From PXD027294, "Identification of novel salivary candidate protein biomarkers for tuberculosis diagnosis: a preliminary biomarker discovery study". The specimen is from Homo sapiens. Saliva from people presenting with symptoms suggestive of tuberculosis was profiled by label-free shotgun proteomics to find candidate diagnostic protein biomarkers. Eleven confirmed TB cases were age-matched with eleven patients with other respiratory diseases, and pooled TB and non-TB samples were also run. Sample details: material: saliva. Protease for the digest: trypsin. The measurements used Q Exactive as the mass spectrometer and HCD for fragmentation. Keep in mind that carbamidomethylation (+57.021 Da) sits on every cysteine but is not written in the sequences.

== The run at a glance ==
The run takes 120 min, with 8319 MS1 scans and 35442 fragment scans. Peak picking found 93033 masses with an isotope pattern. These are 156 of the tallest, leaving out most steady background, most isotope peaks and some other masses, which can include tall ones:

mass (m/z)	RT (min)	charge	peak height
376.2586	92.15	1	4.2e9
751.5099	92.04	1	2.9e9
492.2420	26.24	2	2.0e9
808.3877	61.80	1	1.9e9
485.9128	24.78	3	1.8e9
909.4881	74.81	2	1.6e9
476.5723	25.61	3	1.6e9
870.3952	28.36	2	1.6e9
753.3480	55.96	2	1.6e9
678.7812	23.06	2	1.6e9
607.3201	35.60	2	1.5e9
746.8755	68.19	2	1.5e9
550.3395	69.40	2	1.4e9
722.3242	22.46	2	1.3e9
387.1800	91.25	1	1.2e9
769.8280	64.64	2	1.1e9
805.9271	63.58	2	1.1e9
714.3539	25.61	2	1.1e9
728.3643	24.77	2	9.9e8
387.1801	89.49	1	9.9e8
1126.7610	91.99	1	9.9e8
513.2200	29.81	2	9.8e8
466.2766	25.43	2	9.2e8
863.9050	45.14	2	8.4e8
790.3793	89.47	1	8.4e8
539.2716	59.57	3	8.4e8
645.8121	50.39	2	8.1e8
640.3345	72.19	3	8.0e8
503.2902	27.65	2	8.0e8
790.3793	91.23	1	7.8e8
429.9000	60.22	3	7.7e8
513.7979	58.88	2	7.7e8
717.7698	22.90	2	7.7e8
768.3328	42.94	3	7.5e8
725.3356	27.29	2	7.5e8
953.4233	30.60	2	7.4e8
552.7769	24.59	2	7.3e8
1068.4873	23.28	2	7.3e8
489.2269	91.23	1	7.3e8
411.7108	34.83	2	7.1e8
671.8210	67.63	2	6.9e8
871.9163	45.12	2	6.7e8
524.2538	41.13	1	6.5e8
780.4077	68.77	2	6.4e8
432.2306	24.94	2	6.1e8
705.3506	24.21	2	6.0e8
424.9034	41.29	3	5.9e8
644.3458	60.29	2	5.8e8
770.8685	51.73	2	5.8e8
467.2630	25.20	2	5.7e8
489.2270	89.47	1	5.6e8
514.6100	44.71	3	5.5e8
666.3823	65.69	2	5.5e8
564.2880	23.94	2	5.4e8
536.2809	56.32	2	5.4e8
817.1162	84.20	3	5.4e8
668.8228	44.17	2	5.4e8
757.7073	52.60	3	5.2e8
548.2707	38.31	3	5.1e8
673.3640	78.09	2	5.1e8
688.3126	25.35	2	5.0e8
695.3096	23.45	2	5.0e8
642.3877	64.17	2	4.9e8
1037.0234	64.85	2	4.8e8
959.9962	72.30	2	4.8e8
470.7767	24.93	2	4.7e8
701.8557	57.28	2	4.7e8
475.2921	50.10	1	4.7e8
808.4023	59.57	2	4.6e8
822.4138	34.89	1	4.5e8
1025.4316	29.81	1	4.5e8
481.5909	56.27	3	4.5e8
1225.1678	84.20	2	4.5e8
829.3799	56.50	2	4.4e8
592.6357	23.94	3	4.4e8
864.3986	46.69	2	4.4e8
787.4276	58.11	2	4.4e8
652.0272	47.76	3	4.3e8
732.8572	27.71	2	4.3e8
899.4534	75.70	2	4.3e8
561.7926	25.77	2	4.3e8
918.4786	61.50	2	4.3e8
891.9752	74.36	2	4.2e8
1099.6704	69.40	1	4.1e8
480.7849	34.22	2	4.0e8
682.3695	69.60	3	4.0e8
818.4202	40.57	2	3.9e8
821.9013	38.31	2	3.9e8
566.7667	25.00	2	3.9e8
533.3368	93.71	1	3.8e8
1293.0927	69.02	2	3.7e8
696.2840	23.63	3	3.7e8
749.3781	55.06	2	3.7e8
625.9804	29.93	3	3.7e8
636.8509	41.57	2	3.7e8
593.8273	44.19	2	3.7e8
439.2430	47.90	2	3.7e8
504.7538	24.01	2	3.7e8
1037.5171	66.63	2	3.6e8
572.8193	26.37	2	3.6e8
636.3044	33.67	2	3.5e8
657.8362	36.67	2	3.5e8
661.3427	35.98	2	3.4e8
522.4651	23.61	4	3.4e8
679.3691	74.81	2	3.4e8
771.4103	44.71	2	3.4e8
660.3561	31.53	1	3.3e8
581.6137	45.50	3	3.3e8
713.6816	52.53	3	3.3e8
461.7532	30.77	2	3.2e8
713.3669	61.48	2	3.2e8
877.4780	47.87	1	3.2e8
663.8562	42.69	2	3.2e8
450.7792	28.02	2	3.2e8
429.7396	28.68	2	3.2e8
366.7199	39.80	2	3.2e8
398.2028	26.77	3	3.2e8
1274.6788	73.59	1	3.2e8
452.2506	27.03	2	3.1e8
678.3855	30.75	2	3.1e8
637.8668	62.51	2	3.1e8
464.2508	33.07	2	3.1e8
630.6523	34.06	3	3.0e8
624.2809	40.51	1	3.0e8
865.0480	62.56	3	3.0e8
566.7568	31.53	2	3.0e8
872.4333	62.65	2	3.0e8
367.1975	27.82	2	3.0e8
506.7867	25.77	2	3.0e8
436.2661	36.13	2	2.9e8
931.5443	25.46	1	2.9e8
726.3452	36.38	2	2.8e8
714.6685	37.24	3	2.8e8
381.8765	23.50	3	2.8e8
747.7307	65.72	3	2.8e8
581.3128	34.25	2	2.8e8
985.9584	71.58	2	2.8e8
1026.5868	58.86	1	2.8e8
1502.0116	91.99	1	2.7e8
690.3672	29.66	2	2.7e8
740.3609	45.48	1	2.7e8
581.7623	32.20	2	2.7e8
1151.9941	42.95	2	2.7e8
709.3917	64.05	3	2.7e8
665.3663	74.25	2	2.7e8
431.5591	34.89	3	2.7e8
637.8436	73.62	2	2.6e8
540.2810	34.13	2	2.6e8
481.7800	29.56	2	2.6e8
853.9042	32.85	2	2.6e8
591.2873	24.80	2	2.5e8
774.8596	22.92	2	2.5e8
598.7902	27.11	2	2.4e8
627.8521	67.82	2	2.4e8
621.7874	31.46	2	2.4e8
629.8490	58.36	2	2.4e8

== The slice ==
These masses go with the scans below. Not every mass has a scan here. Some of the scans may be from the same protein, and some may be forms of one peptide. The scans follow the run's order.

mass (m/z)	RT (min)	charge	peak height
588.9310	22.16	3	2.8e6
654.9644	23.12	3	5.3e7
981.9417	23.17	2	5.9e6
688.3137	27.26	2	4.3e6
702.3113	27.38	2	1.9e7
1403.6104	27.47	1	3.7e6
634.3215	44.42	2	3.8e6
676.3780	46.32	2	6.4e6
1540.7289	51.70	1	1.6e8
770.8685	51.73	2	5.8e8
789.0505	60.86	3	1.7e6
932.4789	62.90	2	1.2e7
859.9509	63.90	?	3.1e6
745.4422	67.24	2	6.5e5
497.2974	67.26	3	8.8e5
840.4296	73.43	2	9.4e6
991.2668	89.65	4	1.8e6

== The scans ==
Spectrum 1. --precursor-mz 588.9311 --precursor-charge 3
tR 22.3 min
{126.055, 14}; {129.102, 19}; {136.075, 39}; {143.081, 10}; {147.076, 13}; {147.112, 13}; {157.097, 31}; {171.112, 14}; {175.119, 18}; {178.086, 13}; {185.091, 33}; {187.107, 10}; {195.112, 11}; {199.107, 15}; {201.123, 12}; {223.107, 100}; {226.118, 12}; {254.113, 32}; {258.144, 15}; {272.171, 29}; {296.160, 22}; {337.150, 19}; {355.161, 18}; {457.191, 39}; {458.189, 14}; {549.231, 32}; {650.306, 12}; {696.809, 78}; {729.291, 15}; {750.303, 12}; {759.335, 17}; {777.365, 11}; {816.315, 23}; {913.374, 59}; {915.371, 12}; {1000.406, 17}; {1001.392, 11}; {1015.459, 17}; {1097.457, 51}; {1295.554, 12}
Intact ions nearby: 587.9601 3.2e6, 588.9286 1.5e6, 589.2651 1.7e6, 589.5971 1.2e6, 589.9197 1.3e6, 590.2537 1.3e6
Leading candidate: SPSTPPTPSPSCCHPR 0.99
Protein: Immunoglobulin heavy constant alpha 1 (IGHA1, P01876)
Fragment ions: 696.809 = y12(2+) | 913.374 = y7 | 1097.457 = y9 | 457.191 = y7(2+) | 185.091 = b2 | 254.113 = b3-H2O | 549.231 = y9(2+) | 157.097 = a2 | 272.171 = y2 | 816.315 = y6 | 296.160 = internal-TPP | 175.119 = y1 | 355.161 = b4-H2O | 1000.406 = y8 | 729.291 = y5 | 199.107 = internal-TP | 171.112 = internal-TP-CO | 1295.554 = y11 | 650.306 = b7-H2O | 195.112 = internal-PP

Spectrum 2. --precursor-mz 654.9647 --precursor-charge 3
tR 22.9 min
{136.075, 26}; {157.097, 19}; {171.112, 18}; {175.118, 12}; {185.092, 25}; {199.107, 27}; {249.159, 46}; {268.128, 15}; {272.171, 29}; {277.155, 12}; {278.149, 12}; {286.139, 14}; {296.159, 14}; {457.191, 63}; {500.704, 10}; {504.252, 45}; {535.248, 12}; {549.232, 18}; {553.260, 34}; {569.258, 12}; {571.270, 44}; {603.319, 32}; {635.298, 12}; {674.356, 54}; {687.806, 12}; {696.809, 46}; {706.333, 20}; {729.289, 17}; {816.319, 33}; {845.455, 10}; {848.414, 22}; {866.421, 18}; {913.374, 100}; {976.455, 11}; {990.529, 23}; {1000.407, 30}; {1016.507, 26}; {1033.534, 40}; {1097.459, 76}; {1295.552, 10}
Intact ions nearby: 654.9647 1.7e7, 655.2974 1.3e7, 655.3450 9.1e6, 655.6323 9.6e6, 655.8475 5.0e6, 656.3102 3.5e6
Relative to scan 1, this peptide measures about 198.10 Da heavier. The peaks in common include scan 1's y6, y7, y7(2+), y8, y9, y9(2+), y11 and y12(2+).
Leading candidate: TPSPSTPPTPSPSCCHPR 0.98
Protein: Immunoglobulin heavy constant alpha 1 (IGHA1, P01876)
Fragment ions: 913.374 = y7 | 1097.459 = y9 | 457.191 = y7(2+) | 696.809 = y12(2+) | 571.270 = b6 | 553.260 = b6-H2O | 816.319 = y6 | 1000.407 = y8 | 272.171 = y2 | 199.107 = b2 | 185.092 = internal-PS | 848.414 = b9-H2O | 157.097 = internal-PS-CO | 549.232 = y9(2+) | 171.112 = a2 | 866.421 = b9 | 729.289 = y5 | 268.128 = b3-H2O | 296.159 = internal-TPP | 286.139 = b3 | 175.118 = y1 | 687.806 = y12-H2O(2+) | 278.149 = internal-TPP-H2O | 569.258 = y4 | 500.704 = y8(2+) | 1295.552 = y11

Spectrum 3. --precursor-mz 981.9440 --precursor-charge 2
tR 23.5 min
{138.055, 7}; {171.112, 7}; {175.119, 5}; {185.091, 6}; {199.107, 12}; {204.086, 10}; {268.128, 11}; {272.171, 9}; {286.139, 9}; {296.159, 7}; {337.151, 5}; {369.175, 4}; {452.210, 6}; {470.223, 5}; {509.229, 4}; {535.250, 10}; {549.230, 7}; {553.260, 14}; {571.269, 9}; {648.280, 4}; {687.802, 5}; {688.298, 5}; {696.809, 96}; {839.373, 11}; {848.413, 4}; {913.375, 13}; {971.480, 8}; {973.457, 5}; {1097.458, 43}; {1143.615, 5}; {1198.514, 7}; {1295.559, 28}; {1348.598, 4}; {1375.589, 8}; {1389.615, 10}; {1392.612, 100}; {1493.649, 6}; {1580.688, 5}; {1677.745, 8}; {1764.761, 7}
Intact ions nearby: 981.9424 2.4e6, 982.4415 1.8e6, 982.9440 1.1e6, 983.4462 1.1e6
Same neutral mass as scan 2, at another charge. The peaks in common include that scan's b6, y1, y2, y7, y9, y9(2+), y11 and y12(2+).
Leading candidate: TPSPSTPPTPSPSCCHPR 0.99
Protein: Immunoglobulin heavy constant alpha 1 (IGHA1, P01876)
Fragment ions: 1392.612 = y12 | 696.809 = y12(2+) | 1097.458 = y9 | 1295.559 = y11 | 553.260 = b6-H2O | 913.375 = y7 | 199.107 = b2 | 268.128 = b3-H2O | 839.373 = y15(2+) | 571.269 = b6 | 272.171 = y2 | 286.139 = b3 | 1677.745 = y15 | 1375.589 = y12-NH3 | 171.112 = a2 | 296.159 = internal-TPP | 1764.761 = y16 | 549.230 = y9(2+) | 1198.514 = y10 | 1493.649 = y13 | 185.091 = internal-PS | 452.210 = b5-H2O | 688.298 = y12-NH3(2+) | 1580.688 = y14 | 687.802 = y12-H2O(2+) | 175.119 = y1 | 470.223 = b5 | 369.175 = internal-PSPS | 848.413 = b9-H2O | 648.280 = y11(2+)

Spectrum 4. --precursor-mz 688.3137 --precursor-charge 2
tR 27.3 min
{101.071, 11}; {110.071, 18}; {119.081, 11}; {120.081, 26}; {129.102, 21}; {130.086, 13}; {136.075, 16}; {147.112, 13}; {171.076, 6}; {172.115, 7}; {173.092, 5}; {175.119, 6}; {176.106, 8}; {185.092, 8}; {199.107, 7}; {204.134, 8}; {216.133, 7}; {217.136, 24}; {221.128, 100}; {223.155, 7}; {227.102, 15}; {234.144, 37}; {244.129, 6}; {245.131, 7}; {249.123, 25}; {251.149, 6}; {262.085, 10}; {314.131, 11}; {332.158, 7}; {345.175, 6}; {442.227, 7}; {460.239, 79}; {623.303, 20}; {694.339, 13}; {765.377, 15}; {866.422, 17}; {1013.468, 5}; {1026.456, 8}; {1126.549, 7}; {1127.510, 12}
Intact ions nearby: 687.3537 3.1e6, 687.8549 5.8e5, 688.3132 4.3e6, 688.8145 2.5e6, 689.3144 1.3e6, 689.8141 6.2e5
Leading candidate: TFTCTAAYPESK 0.99
Protein: Immunoglobulin heavy constant alpha 1 (IGHA1, P01876)
Fragment ions: 221.128 = a2 | 460.239 = y4 | 234.144 = y2 | 120.081 = immonium F | 249.123 = b2 | 129.102 = y1-H2O | 623.303 = y5 | 866.422 = y8 | 136.075 = immonium Y | 227.102 = internal-PE | 765.377 = y7 | 130.086 = y1-NH3 | 694.339 = y6 | 147.112 = y1 | 1127.510 = y10 | 314.131 = internal-PES | 262.085 = internal-TC | 1026.456 = y9 | 199.107 = internal-PE-CO | 332.158 = b3-H2O | 216.133 = y2-H2O | 442.227 = y4-H2O | 244.129 = internal-TAA | 345.175 = y3-H2O | 173.092 = internal-TA

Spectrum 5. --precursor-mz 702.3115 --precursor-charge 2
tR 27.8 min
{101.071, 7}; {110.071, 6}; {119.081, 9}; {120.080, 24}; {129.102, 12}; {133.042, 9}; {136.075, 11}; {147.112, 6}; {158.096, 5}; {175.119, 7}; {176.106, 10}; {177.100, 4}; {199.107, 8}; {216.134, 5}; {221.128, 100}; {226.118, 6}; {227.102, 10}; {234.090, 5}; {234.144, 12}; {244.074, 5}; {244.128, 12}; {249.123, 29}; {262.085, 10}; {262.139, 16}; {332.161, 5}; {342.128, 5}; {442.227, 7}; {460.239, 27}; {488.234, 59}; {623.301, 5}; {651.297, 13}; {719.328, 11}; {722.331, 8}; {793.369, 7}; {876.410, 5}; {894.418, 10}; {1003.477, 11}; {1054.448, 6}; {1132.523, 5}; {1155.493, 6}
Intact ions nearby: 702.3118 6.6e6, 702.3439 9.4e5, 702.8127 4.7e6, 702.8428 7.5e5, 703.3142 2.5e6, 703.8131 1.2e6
Compared with scan 4, the neutral mass is about 28.00 Da heavier. Recurring here: scan 4's b2 and y1. Moved by the same mass: scan 4's y2 to 262.139, y4 to 488.234, y5 to 651.297, y6 to 722.331, y7 to 793.369.
Leading candidate: TFTCTAAYPES[Formyl]K 0.85
Protein: Immunoglobulin heavy constant alpha 1 (IGHA1, P01876)
Fragment ions: 221.128 = a2 | 488.234 = y4 | 249.123 = b2 | 120.080 = immonium F | 262.139 = y2 | 651.297 = y5 | 244.128 = y2-H2O | 129.102 = y1-H2O | 136.075 = immonium Y | 227.102 = internal-PE | 894.418 = y8 | 262.085 = internal-TC | 133.042 = immonium C(cam) | 722.331 = y6 | 199.107 = internal-PE-CO | 793.369 = y7 | 1155.493 = y10 | 1054.448 = y9 | 147.112 = y1 | 234.090 = internal-TC-CO | 244.074 = internal-TC-H2O | 332.161 = b3-H2O | 342.128 = internal-PES[Formyl] | 876.410 = y8-H2O

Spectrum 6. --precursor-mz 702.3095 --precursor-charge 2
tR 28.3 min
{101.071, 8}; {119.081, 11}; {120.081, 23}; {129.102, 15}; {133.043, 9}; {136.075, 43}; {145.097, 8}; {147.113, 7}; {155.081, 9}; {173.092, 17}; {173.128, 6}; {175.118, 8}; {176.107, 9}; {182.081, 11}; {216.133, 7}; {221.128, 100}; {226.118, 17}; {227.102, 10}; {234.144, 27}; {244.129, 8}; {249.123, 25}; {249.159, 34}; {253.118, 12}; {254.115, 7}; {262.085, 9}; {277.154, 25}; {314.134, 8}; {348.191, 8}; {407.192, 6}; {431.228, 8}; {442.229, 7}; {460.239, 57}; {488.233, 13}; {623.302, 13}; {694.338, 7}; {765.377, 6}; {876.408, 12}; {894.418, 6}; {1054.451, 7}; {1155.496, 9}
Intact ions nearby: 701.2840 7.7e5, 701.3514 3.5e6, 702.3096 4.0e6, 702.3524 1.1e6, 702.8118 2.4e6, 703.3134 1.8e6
Same precursor as scan 5. A modification may sit on another residue here, which would move the fragments between the two sites. The peaks in common include scan 5's b2, y1, y8, y9 and y10.
Leading candidate: TFTCT[Formyl]AAYPESK 0.90
Protein: Immunoglobulin heavy constant alpha 1 (IGHA1, P01876)
Fragment ions: 221.128 = a2 | 460.239 = y4 | 136.075 = immonium Y | 234.144 = y2 | 249.123 = b2 | 120.081 = immonium F | 129.102 = y1-H2O | 623.302 = y5 | 876.408 = y8-H2O | 227.102 = internal-PE | 1155.496 = y10 | 133.043 = immonium C(cam) | 262.085 = internal-TC | 314.134 = internal-PES | 1054.451 = y9 | 147.113 = y1 | 442.229 = y4-H2O | 694.338 = y6 | 216.133 = y2-H2O | 894.418 = y8 | 765.377 = y7

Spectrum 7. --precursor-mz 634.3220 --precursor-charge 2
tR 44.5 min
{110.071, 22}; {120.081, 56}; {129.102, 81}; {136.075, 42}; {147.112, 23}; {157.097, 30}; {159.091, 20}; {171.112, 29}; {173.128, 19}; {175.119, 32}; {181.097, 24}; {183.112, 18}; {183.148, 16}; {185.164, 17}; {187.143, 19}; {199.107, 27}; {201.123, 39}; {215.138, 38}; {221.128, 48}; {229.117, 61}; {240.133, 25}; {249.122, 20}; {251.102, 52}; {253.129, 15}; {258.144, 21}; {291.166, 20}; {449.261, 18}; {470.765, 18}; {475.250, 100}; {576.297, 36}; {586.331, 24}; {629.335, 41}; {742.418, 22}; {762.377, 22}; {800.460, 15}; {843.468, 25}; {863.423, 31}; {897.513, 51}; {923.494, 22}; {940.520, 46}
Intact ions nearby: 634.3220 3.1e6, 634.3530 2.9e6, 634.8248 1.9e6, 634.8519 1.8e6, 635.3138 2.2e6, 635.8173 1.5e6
Leading candidate: GVTFTWTPSSGK 0.99
Protein: Immunoglobulin heavy constant alpha 1 (IGHA1, P01876)
Fragment ions: 475.250 = y5 | 129.102 = a2 | 120.081 = immonium F | 576.297 = y6 | 863.423 = y8 | 157.097 = b2 | 240.133 = b3-H2O | 147.112 = y1 | 762.377 = y7 | 258.144 = b3 | 291.166 = y3 | 159.091 = immonium W

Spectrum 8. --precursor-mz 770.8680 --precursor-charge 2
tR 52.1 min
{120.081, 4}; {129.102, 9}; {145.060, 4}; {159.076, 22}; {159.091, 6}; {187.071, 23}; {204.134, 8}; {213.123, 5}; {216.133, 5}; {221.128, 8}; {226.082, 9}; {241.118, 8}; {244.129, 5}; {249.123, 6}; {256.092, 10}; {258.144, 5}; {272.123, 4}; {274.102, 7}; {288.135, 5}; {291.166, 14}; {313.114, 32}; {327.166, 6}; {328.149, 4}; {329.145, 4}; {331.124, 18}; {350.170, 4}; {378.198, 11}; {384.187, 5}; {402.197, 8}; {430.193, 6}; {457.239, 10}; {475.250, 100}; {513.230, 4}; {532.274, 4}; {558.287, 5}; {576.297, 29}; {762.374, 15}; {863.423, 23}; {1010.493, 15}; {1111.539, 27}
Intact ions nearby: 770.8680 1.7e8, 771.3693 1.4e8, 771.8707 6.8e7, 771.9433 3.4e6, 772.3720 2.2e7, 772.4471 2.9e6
Against scan 7, this peptide measures about 273.09 Da heavier. The peaks in common include that scan's y3, y5, y6, y7 and y8. Moved by the same mass: that scan's b2 to 430.193 (b5 here).
Leading candidate: DASGVTFTWTPSSGK 0.99
Protein: Immunoglobulin heavy constant alpha 1 (IGHA1, P01876)
Fragment ions: 475.250 = y5 | 313.114 = b4-H2O | 576.297 = y6 | 1111.539 = y10 | 187.071 = b2 | 863.423 = y8 | 159.076 = a2 | 331.124 = b4 | 762.374 = y7 | 1010.493 = y9 | 291.166 = y3 | 378.198 = y4 | 256.092 = b3-H2O | 457.239 = y5-H2O | 129.102 = y1-H2O | 402.197 = a5 | 204.134 = y2 | 221.128 = internal-TF-CO | 274.102 = b3 | 159.091 = immonium W | 430.193 = b5 | 249.123 = internal-TF | 288.135 = internal-TW | 558.287 = y6-H2O | 244.129 = internal-SGV | 258.144 = internal-GVT | 145.060 = internal-SG | 350.170 = internal-TFT | 272.123 = internal-PSS | 513.230 = b6-H2O | 329.145 = internal-PSSG | 120.081 = immonium F

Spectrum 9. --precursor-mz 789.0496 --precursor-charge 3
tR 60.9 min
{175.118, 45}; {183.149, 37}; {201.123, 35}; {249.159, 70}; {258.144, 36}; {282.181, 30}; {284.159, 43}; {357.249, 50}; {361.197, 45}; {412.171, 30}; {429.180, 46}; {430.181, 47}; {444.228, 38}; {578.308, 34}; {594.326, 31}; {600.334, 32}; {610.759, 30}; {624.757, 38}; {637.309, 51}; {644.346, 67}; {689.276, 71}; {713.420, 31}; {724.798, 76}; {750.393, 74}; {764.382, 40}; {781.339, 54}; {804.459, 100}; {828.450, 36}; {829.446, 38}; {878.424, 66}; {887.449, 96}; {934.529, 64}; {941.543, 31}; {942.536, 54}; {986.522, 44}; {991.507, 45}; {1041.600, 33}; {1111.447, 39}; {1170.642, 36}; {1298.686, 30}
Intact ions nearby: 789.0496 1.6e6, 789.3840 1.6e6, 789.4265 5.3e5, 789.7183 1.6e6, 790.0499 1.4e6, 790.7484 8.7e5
Leading candidate: KGDTFS[Formyl]CMVGHEALPLAFTQK 0.20 / KGDT[Formyl]FSCMVGHEALPLAFTQK 0.15
These differ only in where the modification sits.
Protein: Immunoglobulin heavy constant alpha 1 (IGHA1, P01876), if the peptide is right
Fragment ions (top candidate): 804.459 = y7 | 724.798 = b13(2+) | 689.276 = b12(2+) | 781.339 = b14(2+) | 1111.447 = b10 | 624.757 = b11(2+) | 258.144 = y2-NH3 | 594.326 = y5 | 282.181 = internal-ALP

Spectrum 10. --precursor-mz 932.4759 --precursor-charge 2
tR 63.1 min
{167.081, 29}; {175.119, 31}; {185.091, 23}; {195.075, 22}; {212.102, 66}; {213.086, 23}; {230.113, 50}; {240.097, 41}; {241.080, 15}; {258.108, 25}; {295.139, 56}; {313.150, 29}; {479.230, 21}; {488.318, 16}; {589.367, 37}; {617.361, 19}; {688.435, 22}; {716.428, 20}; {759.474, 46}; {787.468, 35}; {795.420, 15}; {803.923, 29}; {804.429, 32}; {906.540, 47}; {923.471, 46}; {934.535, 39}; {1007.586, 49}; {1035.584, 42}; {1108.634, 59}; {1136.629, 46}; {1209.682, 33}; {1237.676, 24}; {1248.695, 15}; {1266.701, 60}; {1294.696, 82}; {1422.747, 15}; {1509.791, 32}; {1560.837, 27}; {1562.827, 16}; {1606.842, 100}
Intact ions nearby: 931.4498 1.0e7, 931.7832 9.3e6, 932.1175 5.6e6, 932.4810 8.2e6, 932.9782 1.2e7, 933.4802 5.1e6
Leading candidate: QEPSQGT[Formyl]TTFAVTSILR 0.20 / QEPSQGTT[Formyl]TFAVTSILR 0.20 / QEPSQGTTT[Formyl]FAVTSILR 0.15 / QEPS[Formyl]QGTTTFAVTSILR 0.15
These differ only in where the modification sits.
Protein: Immunoglobulin heavy constant alpha 1 (IGHA1, P01876), if the peptide is right
Fragment ions (top candidate): 1606.842 = y15 | 1294.696 = y12 | 1108.634 = y10 | 295.139 = internal-PSQ-H2O | 230.113 = a2 | 1007.586 = y9 | 906.540 = y8 | 923.471 = parent-H2O(2+) | 759.474 = y7 | 240.097 = b2-H2O | 589.367 = y5 | 1509.791 = y14 | 804.429 = y15(2+)+i | 175.119 = y1 | 313.150 = internal-PSQ | 803.923 = y15(2+) | 167.081 = internal-PS-H2O | 258.108 = b2 | 1237.676 = y11 | 185.091 = internal-PS | 688.435 = y6 | 488.318 = y4 | 1422.747 = y13 | 241.080 = b2-NH3

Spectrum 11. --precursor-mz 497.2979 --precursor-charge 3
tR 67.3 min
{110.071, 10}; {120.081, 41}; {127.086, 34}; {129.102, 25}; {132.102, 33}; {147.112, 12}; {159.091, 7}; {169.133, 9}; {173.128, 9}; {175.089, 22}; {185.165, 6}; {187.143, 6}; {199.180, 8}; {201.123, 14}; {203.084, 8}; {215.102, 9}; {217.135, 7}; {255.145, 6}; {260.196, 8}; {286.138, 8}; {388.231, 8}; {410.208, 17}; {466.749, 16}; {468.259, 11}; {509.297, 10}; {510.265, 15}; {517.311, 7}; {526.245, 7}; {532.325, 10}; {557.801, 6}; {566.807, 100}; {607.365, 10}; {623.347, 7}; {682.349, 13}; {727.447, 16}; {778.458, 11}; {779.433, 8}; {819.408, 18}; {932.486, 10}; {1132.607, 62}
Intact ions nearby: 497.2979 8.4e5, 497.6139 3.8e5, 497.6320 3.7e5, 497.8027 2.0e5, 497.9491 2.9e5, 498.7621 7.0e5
Leading candidate: LSLHRPALEDLLL 0.99
Protein: Immunoglobulin heavy constant alpha 1 (IGHA1, P01876) (or a close relative)
Fragment ions: 566.807 = b10(2+) | 1132.607 = b10 | 132.102 = y1 | 201.123 = b2 | 110.071 = immonium H | 607.365 = b5 | 509.297 = b9(2+) | 173.128 = a2 | 388.231 = b7(2+) | 623.347 = b11(2+) | 557.801 = b10-H2O(2+)

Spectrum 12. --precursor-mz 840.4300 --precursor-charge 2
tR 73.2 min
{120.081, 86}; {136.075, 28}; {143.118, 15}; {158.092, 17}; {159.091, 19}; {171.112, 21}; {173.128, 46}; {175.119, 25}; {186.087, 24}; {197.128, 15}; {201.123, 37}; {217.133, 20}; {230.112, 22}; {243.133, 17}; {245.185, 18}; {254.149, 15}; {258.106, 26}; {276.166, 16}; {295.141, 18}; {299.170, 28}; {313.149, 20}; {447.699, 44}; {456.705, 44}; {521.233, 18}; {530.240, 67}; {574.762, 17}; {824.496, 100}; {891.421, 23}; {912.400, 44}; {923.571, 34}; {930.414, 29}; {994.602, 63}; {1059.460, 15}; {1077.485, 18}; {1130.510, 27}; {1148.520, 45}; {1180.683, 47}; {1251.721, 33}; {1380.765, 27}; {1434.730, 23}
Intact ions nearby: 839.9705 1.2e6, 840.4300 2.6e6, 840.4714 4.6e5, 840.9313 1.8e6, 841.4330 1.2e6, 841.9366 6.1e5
Leading candidate: QEPSQGTTTFAVTSIL 0.90
Protein: Immunoglobulin heavy constant alpha 1 (IGHA1, P01876)
Fragment ions: 120.081 = immonium F | 1148.520 = b11 | 912.400 = b9-H2O | 930.414 = b9 | 1130.510 = b11-H2O | 258.106 = b2 | 230.112 = a2 | 313.149 = internal-PSQ | 245.185 = y2 | 295.141 = internal-PSQ-H2O | 1077.485 = b10

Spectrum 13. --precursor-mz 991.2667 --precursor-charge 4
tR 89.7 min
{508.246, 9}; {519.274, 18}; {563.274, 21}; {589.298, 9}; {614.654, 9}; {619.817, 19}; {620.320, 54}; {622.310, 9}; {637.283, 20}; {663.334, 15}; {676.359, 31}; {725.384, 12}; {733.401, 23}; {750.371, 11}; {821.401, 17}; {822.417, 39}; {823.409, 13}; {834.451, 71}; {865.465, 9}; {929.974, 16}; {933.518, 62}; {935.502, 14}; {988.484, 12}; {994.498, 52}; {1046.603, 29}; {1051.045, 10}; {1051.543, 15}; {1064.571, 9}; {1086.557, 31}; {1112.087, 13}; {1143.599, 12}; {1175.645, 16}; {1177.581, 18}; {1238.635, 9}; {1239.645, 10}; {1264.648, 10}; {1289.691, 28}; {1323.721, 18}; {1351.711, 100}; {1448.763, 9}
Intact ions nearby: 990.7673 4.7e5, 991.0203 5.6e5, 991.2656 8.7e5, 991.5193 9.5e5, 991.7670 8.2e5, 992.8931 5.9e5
Leading candidate: SGNTFRPEVHLLPPPSEELALNELVTLTCLARGFSP 0.90
Protein: Immunoglobulin heavy constant alpha 1 (IGHA1, P01876) (or a close relative)
Fragment ions: 1351.711 = b12 | 620.320 = b17(3+) | 994.498 = b18(2+) | 676.359 = b12(2+) | 1086.557 = b20(2+) | 563.274 = b10(2+) | 637.283 = internal-PPPSEE | 619.817 = b11(2+) | 1323.721 = a12 | 929.974 = b17(2+) | 1051.543 = b19(2+)+i | 663.334 = b18(3+) | 988.484 = b9 | 1239.645 = b11+i | 1051.045 = b19(2+) | 1264.648 = b23(2+) | 1238.635 = b11 | 1448.763 = b13

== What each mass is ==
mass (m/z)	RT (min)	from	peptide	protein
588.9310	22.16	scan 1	SPSTPPTPSPSCCHPR	IGHA1
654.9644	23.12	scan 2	TPSPSTPPTPSPSCCHPR	IGHA1
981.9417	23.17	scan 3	TPSPSTPPTPSPSCCHPR	IGHA1
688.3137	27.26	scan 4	TFTCTAAYPESK	IGHA1
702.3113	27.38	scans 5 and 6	TFTCT[Formyl]AAYPESK	IGHA1
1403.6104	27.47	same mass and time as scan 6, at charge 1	TFTCT[Formyl]AAYPESK	IGHA1
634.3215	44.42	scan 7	GVTFTWTPSSGK	IGHA1
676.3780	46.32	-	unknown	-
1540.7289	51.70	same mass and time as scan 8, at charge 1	DASGVTFTWTPSSGK	IGHA1
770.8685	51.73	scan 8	DASGVTFTWTPSSGK	IGHA1
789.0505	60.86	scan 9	KGDTFS[Formyl]CMVGHEALPLAFTQK (only a guess)	IGHA1, if the peptide is right
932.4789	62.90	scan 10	QEPSQGT[Formyl]TTFAVTSILR (only a guess)	IGHA1, if the peptide is right
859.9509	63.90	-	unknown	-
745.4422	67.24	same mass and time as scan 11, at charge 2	LSLHRPALEDLLL	IGHA1 (or a close relative)
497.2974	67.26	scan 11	LSLHRPALEDLLL	IGHA1 (or a close relative)
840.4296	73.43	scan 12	QEPSQGTTTFAVTSIL	IGHA1
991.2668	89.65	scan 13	SGNTFRPEVHLLPPPSEELALNELVTLTCLARGFSP	IGHA1 (or a close relative)

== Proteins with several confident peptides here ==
- Scans 1, 2, 3, 4, 5, 6, 7, 8, 11, 12 and 13: 8 peptides of Immunoglobulin heavy constant alpha 1 (IGHA1, P01876). These scans cover residues 109-139, 154-168, 201-212, 222-257 and 283-298 of its 398 residues. 2 of the peptides could also come from a close relative. Scans 9 and 10 may belong here too.